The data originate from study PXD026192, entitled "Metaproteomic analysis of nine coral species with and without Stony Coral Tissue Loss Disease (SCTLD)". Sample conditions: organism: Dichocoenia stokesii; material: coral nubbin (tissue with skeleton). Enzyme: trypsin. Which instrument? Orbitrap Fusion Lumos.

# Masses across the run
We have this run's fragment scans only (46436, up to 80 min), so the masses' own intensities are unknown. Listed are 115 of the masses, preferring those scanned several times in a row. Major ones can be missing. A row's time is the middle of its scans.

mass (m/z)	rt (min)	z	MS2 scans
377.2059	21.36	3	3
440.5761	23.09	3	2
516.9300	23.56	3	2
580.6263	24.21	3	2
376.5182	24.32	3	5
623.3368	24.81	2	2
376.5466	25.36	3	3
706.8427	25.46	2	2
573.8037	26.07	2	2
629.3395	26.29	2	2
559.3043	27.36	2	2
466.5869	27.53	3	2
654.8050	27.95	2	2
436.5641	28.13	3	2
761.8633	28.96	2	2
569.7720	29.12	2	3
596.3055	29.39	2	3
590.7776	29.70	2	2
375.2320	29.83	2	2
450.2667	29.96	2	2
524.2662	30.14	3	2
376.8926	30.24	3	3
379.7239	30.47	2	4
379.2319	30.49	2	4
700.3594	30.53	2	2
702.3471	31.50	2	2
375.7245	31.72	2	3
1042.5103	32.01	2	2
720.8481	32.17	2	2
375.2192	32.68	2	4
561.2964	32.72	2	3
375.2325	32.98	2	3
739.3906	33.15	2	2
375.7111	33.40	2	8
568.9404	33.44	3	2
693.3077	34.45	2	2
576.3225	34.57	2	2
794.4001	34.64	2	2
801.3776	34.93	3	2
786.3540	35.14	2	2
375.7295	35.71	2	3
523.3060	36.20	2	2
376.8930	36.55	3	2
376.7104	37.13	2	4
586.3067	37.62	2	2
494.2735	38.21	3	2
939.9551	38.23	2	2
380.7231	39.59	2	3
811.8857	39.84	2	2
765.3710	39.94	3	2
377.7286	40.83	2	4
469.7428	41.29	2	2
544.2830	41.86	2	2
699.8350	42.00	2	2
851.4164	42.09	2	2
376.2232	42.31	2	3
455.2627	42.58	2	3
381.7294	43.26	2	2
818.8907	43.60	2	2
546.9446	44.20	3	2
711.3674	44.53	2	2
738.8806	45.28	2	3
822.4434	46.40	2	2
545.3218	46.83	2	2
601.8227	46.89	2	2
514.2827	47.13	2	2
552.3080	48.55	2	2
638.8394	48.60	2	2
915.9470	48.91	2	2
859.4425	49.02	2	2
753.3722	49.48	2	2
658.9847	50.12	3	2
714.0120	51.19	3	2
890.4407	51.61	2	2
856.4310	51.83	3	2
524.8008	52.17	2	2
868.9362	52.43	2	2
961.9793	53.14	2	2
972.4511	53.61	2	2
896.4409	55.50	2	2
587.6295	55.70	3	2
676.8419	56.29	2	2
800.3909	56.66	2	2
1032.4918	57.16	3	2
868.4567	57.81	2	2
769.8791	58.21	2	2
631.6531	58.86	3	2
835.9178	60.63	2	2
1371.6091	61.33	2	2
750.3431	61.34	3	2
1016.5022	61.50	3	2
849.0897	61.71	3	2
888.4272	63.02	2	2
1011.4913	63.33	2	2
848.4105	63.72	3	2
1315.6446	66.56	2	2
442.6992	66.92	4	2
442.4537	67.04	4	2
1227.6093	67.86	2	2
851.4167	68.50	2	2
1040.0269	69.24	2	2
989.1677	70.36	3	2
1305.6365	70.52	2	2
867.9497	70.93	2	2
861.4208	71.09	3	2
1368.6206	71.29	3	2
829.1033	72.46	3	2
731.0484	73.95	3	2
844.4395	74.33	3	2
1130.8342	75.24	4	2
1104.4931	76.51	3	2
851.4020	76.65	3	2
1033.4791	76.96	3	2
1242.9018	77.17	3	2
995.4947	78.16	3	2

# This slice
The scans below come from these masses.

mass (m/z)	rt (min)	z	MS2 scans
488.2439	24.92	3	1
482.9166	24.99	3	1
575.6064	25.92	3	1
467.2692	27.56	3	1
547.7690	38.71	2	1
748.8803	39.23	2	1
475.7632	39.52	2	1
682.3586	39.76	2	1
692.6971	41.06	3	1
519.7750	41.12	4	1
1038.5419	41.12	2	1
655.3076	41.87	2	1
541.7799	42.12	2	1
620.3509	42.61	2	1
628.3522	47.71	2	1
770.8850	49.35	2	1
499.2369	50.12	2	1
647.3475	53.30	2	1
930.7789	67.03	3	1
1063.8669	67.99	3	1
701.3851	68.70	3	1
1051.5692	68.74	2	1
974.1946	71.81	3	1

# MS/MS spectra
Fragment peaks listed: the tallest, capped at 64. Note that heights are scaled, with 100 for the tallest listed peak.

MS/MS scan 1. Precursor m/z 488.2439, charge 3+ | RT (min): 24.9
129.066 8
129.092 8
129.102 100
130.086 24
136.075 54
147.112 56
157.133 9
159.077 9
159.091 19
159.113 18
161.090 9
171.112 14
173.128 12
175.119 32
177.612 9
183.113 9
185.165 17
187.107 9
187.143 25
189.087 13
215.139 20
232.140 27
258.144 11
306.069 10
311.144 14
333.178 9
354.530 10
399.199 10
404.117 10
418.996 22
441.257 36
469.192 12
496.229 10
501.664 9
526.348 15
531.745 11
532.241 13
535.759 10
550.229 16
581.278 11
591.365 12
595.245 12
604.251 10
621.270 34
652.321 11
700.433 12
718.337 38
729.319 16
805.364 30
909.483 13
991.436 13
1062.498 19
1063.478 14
First choice: ITSVAWSPHHDGR, very strong, 99%
Matched peaks: y1 (175.119), y2 (232.140), y5²⁺ (311.144), y6 (718.337), y7 (805.364), y8 (991.436), y8²⁺ (496.229), y9 (1062.498), y9²⁺ (531.745), y10²⁺ (581.278), b2 (215.139), y5-NH3 (604.251), a2 (187.143), int SVA (258.144), imm W (159.091), y9²⁺ 13C (532.241)

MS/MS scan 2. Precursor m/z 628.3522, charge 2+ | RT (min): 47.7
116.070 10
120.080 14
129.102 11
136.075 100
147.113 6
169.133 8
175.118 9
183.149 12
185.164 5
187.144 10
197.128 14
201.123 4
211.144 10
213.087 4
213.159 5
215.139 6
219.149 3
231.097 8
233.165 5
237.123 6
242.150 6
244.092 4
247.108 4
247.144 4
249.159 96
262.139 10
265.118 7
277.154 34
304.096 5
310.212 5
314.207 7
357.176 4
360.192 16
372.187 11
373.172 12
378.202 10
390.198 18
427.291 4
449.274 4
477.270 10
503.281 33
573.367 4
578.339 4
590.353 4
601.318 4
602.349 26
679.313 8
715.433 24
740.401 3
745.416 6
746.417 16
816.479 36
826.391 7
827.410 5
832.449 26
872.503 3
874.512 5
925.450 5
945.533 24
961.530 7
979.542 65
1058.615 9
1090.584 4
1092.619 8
First choice: no confident match

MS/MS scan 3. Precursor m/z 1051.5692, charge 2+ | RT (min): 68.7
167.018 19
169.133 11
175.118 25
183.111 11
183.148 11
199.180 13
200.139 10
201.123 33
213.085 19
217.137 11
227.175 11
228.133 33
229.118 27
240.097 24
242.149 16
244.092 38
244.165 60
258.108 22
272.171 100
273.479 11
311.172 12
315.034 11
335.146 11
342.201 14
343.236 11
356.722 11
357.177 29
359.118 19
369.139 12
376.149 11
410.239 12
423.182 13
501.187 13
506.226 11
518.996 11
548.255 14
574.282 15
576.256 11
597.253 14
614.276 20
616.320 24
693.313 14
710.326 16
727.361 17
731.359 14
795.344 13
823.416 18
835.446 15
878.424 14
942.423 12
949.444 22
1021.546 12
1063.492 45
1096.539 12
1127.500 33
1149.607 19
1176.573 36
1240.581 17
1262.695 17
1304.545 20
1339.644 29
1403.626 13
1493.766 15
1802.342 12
First choice: LNEQEILIQSVYETVVPK, very strong, 99%
Matched peaks: y2 (244.165), y3 (343.236), y7 (835.446), y9 (1021.546), y10 (1149.607), y11 (1262.695), b2 (228.133), b3 (357.177), b5 (614.276), b6 (727.361), b5-NH3 (597.253), b6-NH3 (710.326), b7-NH3 (823.416), a2 (200.139)

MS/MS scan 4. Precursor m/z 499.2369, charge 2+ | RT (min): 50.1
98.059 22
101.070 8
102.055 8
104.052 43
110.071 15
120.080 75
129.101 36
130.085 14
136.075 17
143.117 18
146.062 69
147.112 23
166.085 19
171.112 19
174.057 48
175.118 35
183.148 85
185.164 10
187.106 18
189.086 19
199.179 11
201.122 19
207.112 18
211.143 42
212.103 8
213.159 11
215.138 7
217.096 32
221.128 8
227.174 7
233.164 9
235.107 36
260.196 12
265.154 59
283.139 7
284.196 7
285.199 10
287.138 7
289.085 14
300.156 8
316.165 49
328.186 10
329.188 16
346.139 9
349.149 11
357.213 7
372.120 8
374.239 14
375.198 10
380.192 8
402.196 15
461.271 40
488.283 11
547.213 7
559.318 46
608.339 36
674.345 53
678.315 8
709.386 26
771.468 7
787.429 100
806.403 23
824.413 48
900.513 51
First choice: [Acetyl]-MDTFSNIK, very strong, 99%
Matched peaks: y1 (147.112), y2 (260.196), y3 (374.239), y4 (461.271), y5 (608.339), y6 (709.386), y7 (824.413), b1 (174.057), b2 (289.085), y1-H2O (129.101), y1-NH3 (130.085), y3-NH3 (357.213), y7-H2O (806.403), b3-H2O (372.120), a1 (146.062), int FSN (349.149), imm M (104.052), imm F (120.080)

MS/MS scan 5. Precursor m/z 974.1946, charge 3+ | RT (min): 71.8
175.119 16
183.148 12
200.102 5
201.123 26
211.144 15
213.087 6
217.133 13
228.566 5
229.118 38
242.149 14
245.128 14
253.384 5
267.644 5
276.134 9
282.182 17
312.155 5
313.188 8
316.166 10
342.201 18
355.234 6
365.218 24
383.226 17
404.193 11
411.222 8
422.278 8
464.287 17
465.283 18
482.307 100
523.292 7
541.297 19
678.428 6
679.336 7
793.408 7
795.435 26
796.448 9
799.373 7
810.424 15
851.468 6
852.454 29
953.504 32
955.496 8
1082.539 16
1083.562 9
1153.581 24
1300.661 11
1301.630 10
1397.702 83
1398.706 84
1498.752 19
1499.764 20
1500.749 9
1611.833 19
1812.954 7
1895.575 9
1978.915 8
First choice: DLLQASSIPLATVITPFAEPGPSE[Methyl]PSLR, very weak, 35%
Matched peaks: y1 (175.119), y9 (953.504), y10 (1082.539), y11 (1153.581), y13 (1397.702), y14 (1498.752), y15 (1611.833), b2 (229.118), b3 (342.201), b5 (541.297), a2 (201.123), int PLA (282.182), int LQA (313.188), int PFA (316.166), int LLQ (355.234), int PLAT (383.226), y13 13C (1398.706), y14 13C (1499.764)

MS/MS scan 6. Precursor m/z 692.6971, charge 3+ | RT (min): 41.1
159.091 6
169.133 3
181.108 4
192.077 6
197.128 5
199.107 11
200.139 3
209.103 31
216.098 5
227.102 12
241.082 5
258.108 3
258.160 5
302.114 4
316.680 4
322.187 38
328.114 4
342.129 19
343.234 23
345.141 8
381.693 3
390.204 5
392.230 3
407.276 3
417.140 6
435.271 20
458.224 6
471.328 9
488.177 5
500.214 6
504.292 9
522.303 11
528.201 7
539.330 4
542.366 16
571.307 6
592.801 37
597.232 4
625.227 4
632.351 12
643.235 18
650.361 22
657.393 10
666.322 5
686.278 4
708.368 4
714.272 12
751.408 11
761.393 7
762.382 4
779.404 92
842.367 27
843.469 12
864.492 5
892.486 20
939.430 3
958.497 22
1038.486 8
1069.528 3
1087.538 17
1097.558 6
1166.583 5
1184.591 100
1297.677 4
First choice: unknown

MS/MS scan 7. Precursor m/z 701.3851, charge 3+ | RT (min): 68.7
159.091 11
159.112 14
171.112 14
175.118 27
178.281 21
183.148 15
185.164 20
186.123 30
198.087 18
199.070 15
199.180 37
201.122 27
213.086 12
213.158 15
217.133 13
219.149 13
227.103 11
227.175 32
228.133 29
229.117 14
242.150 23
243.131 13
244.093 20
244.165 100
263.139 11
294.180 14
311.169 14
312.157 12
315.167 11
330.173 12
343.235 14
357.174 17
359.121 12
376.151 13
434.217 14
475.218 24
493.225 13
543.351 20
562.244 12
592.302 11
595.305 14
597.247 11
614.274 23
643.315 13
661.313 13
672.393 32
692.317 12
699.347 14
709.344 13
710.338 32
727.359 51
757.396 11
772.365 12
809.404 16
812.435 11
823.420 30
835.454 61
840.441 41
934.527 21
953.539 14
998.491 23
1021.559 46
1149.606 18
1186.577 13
The same neutral mass as scan 3, in a different charge state and at about the same time. The peaks in common include scan 3's b3, b5, b6, y2, y3, y7, y9 and y10.
First choice: LNEQEILIQSVYETVVPK, very strong, 99%
Matched peaks: y2 (244.165), y3 (343.235), y5 (543.351), y6 (672.393), y7 (835.454), y8 (934.527), y9 (1021.559), y10 (1149.606), b2 (228.133), b3 (357.174), b5 (614.274), b6 (727.359), b7 (840.441), b8 (953.539), b5-NH3 (597.247), b6-H2O (709.344), b6-NH3 (710.338), b7-NH3 (823.420), int IL-CO (199.180), int TV (201.122), int IL (227.175), int IQ (242.150), int NE (244.093), int VY (263.139), int QSV (315.167), int VYET (493.225)

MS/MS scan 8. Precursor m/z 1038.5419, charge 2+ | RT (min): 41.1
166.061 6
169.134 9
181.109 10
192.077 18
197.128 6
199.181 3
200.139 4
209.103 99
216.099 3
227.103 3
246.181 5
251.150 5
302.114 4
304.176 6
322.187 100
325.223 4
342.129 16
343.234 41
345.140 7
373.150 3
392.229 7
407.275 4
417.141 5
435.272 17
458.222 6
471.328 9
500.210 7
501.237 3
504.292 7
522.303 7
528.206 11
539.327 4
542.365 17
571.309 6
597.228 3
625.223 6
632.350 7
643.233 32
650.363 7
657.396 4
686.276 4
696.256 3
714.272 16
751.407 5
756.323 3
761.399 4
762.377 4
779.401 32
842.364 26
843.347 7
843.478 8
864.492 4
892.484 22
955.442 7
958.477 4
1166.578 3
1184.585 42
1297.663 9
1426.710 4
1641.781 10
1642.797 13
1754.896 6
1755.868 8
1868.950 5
First choice: unknown

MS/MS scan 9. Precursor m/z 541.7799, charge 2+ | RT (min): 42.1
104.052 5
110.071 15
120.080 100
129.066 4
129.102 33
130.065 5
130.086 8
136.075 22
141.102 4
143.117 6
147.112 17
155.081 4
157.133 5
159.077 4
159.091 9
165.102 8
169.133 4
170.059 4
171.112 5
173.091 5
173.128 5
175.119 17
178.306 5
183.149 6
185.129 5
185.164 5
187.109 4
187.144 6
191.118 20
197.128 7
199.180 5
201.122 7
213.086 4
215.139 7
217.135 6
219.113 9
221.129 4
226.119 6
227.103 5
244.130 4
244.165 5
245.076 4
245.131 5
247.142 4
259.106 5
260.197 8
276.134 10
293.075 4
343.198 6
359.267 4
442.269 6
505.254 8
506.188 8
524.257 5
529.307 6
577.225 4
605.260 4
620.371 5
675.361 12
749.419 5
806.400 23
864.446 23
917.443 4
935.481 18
First choice: FADENFVLK, very strong, 99%
Matched peaks: y1 (147.112), y2 (260.197), y3 (359.267), y5 (620.371), y6 (749.419), y7 (864.446), y8 (935.481), b2 (219.113), b5 (577.225), y1-H2O (129.102), y1-NH3 (130.086), a2 (191.118), int DENF (506.188), imm F (120.080)

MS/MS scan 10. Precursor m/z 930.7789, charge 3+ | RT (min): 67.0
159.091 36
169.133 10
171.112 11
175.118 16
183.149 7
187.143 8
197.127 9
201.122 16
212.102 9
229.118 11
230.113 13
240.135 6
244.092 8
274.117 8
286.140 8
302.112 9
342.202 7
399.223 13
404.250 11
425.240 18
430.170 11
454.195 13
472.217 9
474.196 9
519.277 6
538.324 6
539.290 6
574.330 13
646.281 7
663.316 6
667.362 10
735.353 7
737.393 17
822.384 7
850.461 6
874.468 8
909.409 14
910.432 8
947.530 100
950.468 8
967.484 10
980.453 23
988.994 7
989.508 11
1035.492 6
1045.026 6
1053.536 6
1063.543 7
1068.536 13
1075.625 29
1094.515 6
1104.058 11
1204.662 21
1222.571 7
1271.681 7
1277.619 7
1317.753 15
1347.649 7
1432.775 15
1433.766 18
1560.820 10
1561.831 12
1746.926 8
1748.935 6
First choice: PVLDIEWNPFNDQEIASSSEDGSIK, very strong, 99%
Matched peaks: y4 (404.250), y5 (519.277), y7 (735.353), y8 (822.384), y9 (909.409), y10 (980.453), y12 (1222.571), b2 (197.127), b4 (425.240), b5 (538.324), b6 (667.362), b8 (967.484), b8-NH3 (950.468), a2 (169.133), int LDI (342.202), int EWN (430.170), int PFND (474.196), imm W (159.091)

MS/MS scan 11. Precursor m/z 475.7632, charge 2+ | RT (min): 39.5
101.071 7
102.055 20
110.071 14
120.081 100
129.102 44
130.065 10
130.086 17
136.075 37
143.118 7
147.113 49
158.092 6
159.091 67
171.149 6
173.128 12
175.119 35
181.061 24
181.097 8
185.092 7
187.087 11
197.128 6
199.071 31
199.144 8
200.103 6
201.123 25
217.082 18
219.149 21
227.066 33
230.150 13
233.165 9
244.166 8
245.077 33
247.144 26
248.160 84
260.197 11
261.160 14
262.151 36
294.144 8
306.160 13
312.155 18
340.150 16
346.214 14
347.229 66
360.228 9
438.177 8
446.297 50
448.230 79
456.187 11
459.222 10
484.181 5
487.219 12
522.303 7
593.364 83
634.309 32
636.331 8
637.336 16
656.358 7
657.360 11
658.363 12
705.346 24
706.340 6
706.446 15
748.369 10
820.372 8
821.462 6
First choice: EDIFVVTK, very strong, 99%
Matched peaks: y1 (147.113), y2 (248.160), y3 (347.229), y4 (446.297), y5 (593.364), y6 (706.446), b2 (245.077), y1-H2O (129.102), y1-NH3 (130.086), y2-H2O (230.150), b2-H2O (227.066), b3-H2O (340.150), b4-H2O (487.219), a1 (102.055), a2 (217.082), int VV-CO (171.149), int VT-CO (173.128), int VV (199.144), int VT (201.123), int FV-CO (219.149), int IF-CO (233.165), int FV (247.144), int IF (261.160), int FVV (346.214), int IFV (360.228), imm F (120.081)

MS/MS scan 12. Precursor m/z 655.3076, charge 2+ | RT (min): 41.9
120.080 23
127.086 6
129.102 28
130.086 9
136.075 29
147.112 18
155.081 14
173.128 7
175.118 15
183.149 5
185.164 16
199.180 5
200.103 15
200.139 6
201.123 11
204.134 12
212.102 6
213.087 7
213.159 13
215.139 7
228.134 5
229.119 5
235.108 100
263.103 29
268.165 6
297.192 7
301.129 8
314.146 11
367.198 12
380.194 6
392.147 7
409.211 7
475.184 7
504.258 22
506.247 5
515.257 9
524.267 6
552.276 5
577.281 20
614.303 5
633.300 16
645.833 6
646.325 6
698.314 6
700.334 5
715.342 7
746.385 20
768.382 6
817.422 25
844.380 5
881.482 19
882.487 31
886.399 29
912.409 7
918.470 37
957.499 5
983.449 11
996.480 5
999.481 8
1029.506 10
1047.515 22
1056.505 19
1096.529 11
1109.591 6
First choice: unknown

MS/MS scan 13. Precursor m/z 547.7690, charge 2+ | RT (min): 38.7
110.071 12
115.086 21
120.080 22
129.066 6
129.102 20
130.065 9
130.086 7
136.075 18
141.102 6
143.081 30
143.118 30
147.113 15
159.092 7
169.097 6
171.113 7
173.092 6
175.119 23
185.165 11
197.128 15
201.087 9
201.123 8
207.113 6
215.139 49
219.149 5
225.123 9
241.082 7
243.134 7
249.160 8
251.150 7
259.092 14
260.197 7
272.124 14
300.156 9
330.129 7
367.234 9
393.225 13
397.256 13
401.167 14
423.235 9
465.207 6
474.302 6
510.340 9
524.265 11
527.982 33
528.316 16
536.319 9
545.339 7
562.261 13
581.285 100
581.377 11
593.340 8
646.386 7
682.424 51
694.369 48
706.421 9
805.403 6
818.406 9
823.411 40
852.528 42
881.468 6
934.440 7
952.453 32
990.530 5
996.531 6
First choice: AAEEIGMFAR, very strong, 99%
Matched peaks: y1 (175.119), y3 (393.225), y4 (524.265), y5 (581.285), y6 (694.369), y7 (823.411), y8 (952.453), b2 (143.081), b3 (272.124), b4 (401.167), y7-H2O (805.403), y8-H2O (934.440), a2 (115.086), int AEE (330.129), imm F (120.080)
Probable co-eluting peptide: ELGITALHIK/2 at m/z 547.83, with y1 (147.113), b2 (243.134), y2 (260.197), b3 (300.156), y3 (397.256), y4 (510.340), y5 (581.377), y6 (682.424), y8 (852.528)

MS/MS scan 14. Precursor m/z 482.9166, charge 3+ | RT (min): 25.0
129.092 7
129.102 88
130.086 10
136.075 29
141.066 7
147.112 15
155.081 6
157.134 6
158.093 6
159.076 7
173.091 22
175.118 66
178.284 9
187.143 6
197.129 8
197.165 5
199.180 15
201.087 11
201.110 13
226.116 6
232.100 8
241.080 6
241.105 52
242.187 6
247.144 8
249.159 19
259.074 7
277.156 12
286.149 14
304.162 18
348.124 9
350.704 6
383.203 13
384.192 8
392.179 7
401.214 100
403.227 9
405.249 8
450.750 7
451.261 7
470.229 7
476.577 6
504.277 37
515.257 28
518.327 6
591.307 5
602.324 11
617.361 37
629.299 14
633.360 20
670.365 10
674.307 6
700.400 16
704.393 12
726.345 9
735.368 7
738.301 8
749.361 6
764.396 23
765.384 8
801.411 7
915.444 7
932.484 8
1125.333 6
First choice: KIYIDANNNPER, very strong, 99%
Matched peaks: y1 (175.118), y2 (304.162), y3 (401.214), y3²⁺ (201.110), y4 (515.257), y5 (629.299), b2 (242.187), b3 (405.249), b4 (518.327), b5 (633.360), b6 (704.393), b8 (932.484), y1-NH3 (158.093), y2-H2O (286.149), y3-H2O (383.203), y3-NH3 (384.192), b7-NH3 (801.411), int YID (392.179), imm Y (136.075)

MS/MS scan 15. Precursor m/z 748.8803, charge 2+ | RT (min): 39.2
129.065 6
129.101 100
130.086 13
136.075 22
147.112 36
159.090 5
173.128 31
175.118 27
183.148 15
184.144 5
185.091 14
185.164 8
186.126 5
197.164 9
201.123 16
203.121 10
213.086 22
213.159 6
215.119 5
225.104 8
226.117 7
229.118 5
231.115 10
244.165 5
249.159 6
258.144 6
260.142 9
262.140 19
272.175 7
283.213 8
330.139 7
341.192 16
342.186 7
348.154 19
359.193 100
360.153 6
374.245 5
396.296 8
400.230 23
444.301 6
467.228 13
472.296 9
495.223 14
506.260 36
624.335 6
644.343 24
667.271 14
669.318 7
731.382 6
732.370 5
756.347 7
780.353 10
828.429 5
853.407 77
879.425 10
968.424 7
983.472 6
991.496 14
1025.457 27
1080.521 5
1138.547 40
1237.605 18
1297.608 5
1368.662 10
First choice: KMVIGDPSYFPDK, very strong, 99%
Matched peaks: y1 (147.112), y2 (262.140), y3 (359.193), y4 (506.260), y5 (669.318), y6 (756.347), y7 (853.407), y8 (968.424), y9 (1025.457), y11 (1237.605), y12 (1368.662), b2 (260.142), b4 (472.296), b6 (644.343), b8 (828.429), b9 (991.496), b10 (1138.547), y1-H2O (129.101), y1-NH3 (130.086), b3-NH3 (342.186), a4 (444.301), int PS (185.091), int VI-CO (185.164), int MV-CO (203.121), int DP (213.086), int VI (213.159), int MV (231.115), int PSY (348.154), int FPD (360.153), int PSYF (495.223), imm Y (136.075)

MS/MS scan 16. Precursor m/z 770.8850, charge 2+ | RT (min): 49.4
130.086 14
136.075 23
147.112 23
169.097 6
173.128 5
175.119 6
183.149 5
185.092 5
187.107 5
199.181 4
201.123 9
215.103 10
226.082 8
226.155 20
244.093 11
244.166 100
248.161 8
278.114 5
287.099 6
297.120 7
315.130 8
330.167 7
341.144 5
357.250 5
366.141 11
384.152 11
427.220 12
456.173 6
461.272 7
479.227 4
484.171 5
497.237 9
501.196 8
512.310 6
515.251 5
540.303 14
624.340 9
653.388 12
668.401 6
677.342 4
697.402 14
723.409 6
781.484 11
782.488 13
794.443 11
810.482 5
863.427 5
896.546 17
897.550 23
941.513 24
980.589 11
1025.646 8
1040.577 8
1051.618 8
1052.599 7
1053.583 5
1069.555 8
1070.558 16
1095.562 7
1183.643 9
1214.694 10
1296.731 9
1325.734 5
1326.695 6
First choice: VDGNDVFAVYNVTK, very strong, 99%
Matched peaks: y1 (147.112), y2 (248.161), y4 (461.272), y5 (624.340), y6 (723.409), y7 (794.443), y8 (941.513), y9 (1040.577), b2 (215.103), b5 (501.196), y1-NH3 (130.086), b5-NH3 (484.171), a2 (187.107), int DGN (287.099), imm Y (136.075)

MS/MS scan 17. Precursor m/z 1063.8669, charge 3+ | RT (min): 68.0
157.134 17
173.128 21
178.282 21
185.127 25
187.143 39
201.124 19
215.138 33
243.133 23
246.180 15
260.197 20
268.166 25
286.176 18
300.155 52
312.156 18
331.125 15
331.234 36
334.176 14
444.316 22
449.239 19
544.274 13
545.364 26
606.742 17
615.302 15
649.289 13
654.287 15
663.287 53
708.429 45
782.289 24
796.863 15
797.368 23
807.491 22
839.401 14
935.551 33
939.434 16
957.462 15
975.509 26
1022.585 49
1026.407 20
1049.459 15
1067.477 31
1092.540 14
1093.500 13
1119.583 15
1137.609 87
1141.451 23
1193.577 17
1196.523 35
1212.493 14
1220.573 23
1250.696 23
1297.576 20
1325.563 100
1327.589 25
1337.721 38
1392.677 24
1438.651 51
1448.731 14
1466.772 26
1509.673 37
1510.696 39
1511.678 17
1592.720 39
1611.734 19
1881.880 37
First choice: LADLMEEHQEELATIESLDSGAVYTLALK, very strong, 99%
Matched peaks: y2 (260.197), y3 (331.234), y4 (444.316), y5 (545.364), y6 (708.429), y7 (807.491), y9 (935.551), y10 (1022.585), y11 (1137.609), y12 (1250.696), y13 (1337.721), y14 (1466.772), b2 (185.127), b3 (300.155), b5 (544.274), b8 (939.434), b9 (1067.477), b10 (1196.523), b11 (1325.563), b11²⁺ (663.287), b12 (1438.651), b13 (1509.673), b9-H2O (1049.459), b11-H2O²⁺ (654.287), b14-H2O (1592.720), b14-H2O²⁺ (796.863), b14-NH3²⁺ (797.368), a2 (157.134), a11 (1297.576), int SL-CO (173.128), int TI-CO (187.143), int SL (201.124), int TI (215.138), int EL (243.133), int LAT-H2O (268.166), int LAT (286.176), int DSGA (331.125), int AVY (334.176), int YTLA (449.239)

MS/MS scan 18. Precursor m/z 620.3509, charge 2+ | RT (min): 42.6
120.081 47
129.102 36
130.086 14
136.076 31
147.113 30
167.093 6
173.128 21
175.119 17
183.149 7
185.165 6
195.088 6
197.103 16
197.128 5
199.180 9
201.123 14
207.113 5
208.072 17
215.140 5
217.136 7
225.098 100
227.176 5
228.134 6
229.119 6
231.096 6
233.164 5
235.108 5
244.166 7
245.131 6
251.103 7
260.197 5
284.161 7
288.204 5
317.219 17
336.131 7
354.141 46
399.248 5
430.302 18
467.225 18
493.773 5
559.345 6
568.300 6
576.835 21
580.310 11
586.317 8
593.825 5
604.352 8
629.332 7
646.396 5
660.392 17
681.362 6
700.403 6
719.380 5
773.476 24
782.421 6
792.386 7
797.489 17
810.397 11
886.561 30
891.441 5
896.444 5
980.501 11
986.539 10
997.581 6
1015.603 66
First choice: SHELLTELGLK, very strong, 99%
Matched peaks: y1 (147.113), y2 (260.197), y3 (317.219), y4 (430.302), y5 (559.345), y6 (660.392), y7 (773.476), y8 (886.561), y9 (1015.603), y10²⁺ (576.835), b2 (225.098), b3 (354.141), b4 (467.225), b5 (580.310), b6 (681.362), b7 (810.397), b9 (980.501), y1-H2O (129.102), y1-NH3 (130.086), b3-H2O (336.131), b7-H2O (792.386), a2 (197.103), int LT-H2O (197.128), int LL-CO (199.180), int LT (215.140), int LL (227.176), int TE (231.096)

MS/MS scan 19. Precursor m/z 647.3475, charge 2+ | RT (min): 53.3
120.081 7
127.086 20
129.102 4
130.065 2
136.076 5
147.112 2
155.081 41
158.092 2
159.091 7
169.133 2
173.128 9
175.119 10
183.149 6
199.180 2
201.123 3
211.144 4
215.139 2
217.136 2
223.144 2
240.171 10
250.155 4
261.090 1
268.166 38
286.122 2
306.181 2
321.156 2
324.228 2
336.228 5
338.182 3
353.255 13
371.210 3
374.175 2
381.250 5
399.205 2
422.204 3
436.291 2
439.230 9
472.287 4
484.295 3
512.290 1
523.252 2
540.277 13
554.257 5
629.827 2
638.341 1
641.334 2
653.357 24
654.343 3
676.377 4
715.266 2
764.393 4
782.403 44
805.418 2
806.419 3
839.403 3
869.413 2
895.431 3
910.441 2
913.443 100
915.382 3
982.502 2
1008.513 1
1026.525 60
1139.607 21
First choice: GPILMELTTYR, very strong, 99%
Matched peaks: y1 (175.119), y2 (338.182), y3 (439.230), y4 (540.277), y5 (653.357), y6 (782.403), y7 (913.443), y8 (1026.525), y9 (1139.607), b2 (155.081), b3 (268.166), b4 (381.250), b5 (512.290), b6 (641.334), y1-NH3 (158.092), y2-NH3 (321.156), y3-NH3 (422.204), y4-NH3 (523.252), y6-H2O (764.393), y7-H2O (895.431), y8-H2O (1008.513), b3-H2O (250.155), a2 (127.086), a3 (240.171), a4 (353.255), a5 (484.295), p-H2O²⁺ (638.341), int PI-CO (183.149), int PI (211.144), int LT (215.139), int ME (261.090), int PIL (324.228), int LME (374.175), imm Y (136.076)

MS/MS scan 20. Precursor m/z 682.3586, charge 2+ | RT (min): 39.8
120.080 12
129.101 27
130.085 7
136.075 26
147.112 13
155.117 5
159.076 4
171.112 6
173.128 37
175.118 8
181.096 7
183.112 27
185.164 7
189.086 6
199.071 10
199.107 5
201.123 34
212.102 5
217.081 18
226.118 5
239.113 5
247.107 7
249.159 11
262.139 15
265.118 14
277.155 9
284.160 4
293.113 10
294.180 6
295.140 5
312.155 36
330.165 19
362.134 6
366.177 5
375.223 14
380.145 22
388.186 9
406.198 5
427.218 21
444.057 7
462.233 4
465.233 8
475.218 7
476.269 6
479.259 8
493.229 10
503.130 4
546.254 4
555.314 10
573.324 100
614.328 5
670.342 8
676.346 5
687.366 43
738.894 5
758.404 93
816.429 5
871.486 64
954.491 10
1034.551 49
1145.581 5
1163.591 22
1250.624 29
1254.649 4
First choice: LSEYLANPTLDK, very strong, 99%
Matched peaks: y1 (147.112), y2 (262.139), y3 (375.223), y4 (476.269), y5 (573.324), y6 (687.366), y7 (758.404), y8 (871.486), y9 (1034.551), y10 (1163.591), y11 (1250.624), b2 (201.123), b3 (330.165), b4 (493.229), y1-H2O (129.101), y1-NH3 (130.085), y5-H2O (555.314), y6-NH3 (670.342), y10-H2O (1145.581), b2-H2O (183.112), b3-H2O (312.155), b4-H2O (475.218), a2 (173.128), a4 (465.233), int PT-CO (171.112), int PT-H2O (181.096), int SE-CO (189.086), int SE-H2O (199.071), int PT (199.107), int NP (212.102), int SE (217.081), int YL-CO (249.159), int EY-CO (265.118), int YL (277.155), int EY (293.113), int SEY-H2O (362.134), int SEY (380.145), int EYL-H2O (388.186), int EYL (406.198), int PTLD (427.218), int YLAN (462.233), imm Y (136.075)

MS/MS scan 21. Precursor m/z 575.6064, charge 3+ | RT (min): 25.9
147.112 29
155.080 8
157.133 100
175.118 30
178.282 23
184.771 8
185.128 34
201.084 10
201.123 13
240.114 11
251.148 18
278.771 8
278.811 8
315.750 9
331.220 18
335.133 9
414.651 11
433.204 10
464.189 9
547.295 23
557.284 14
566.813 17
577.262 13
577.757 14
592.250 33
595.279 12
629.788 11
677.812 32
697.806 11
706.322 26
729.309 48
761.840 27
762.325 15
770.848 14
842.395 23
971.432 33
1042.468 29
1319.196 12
First choice: AIEGPSQAEIHC[Carbamidomethyl]QER, very strong, 99%
Matched peaks: y1 (175.118), y4 (592.250), y5 (729.309), y6 (842.395), y7 (971.432), y8 (1042.468), y11²⁺ (677.812), y12²⁺ (706.322), y13²⁺ (770.848), b2 (185.128), y9-NH3²⁺ (577.262), y12-NH3²⁺ (697.806), y13-H2O²⁺ (761.840), y13-NH3²⁺ (762.325), a2 (157.133), int GP (155.080), int IH (251.148)

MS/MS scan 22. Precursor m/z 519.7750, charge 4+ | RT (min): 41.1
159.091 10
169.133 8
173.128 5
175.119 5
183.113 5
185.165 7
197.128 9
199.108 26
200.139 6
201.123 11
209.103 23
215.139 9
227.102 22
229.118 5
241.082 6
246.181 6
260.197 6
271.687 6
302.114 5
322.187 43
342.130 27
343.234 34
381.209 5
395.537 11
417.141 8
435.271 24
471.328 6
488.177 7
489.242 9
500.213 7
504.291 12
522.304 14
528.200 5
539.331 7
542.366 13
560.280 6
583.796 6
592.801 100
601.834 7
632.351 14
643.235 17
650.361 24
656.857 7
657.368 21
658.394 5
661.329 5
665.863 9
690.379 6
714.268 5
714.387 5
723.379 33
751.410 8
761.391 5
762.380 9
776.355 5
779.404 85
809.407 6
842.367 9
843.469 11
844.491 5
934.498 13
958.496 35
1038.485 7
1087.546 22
First choice: not identified

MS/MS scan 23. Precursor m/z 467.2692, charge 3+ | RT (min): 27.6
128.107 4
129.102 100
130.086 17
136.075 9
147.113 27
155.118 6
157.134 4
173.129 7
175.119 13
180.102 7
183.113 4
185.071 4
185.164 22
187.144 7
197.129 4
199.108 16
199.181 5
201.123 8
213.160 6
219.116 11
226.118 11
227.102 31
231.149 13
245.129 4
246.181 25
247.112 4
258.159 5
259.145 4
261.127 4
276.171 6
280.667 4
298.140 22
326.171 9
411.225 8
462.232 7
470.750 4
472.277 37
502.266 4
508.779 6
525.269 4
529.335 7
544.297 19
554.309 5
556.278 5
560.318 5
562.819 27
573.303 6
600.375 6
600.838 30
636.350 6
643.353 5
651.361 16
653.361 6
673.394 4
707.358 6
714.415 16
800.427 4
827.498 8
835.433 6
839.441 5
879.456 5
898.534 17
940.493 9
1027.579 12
First choice: KFPEALNKPEVK, very strong, 99%
Matched peaks: y1 (147.113), y2 (246.181), y4 (472.277), y5 (600.375), y6 (714.415), y7 (827.498), y8 (898.534), y9 (1027.579), y10²⁺ (562.819), y11²⁺ (636.350), b2 (276.171), b4 (502.266), b5 (573.303), b7 (800.427), y1-H2O (129.102), y1-NH3 (130.086), y10-NH3²⁺ (554.309), b2-H2O (258.159), b2-NH3 (259.145), b5-NH3 (556.278), int PEA (298.140), int PEV (326.171), int PEAL (411.225), int PEALN (525.269), int PEALNK (653.361)

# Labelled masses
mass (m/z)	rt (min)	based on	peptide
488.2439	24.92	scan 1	ITSVAWSPHHDGR
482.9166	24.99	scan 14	KIYIDANNNPER
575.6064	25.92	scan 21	AIEGPSQAEIHC[Carbamidomethyl]QER
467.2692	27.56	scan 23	KFPEALNKPEVK
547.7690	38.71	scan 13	AAEEIGMFAR
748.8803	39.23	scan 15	KMVIGDPSYFPDK
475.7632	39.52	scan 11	EDIFVVTK
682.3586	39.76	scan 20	LSEYLANPTLDK
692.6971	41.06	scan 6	unassigned
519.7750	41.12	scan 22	unassigned
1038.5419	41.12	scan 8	unassigned
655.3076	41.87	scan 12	unassigned
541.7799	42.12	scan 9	FADENFVLK
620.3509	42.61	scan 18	SHELLTELGLK
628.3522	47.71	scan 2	unassigned
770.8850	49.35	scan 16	VDGNDVFAVYNVTK
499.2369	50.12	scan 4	[Acetyl]-MDTFSNIK
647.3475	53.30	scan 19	GPILMELTTYR
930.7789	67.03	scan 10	PVLDIEWNPFNDQEIASSSEDGSIK
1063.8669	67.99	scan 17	LADLMEEHQEELATIESLDSGAVYTLALK
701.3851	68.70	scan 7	LNEQEILIQSVYETVVPK
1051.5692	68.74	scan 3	LNEQEILIQSVYETVVPK
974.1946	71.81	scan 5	DLLQASSIPLATVITPFAEPGPSE[Methyl]PSLR (only a guess)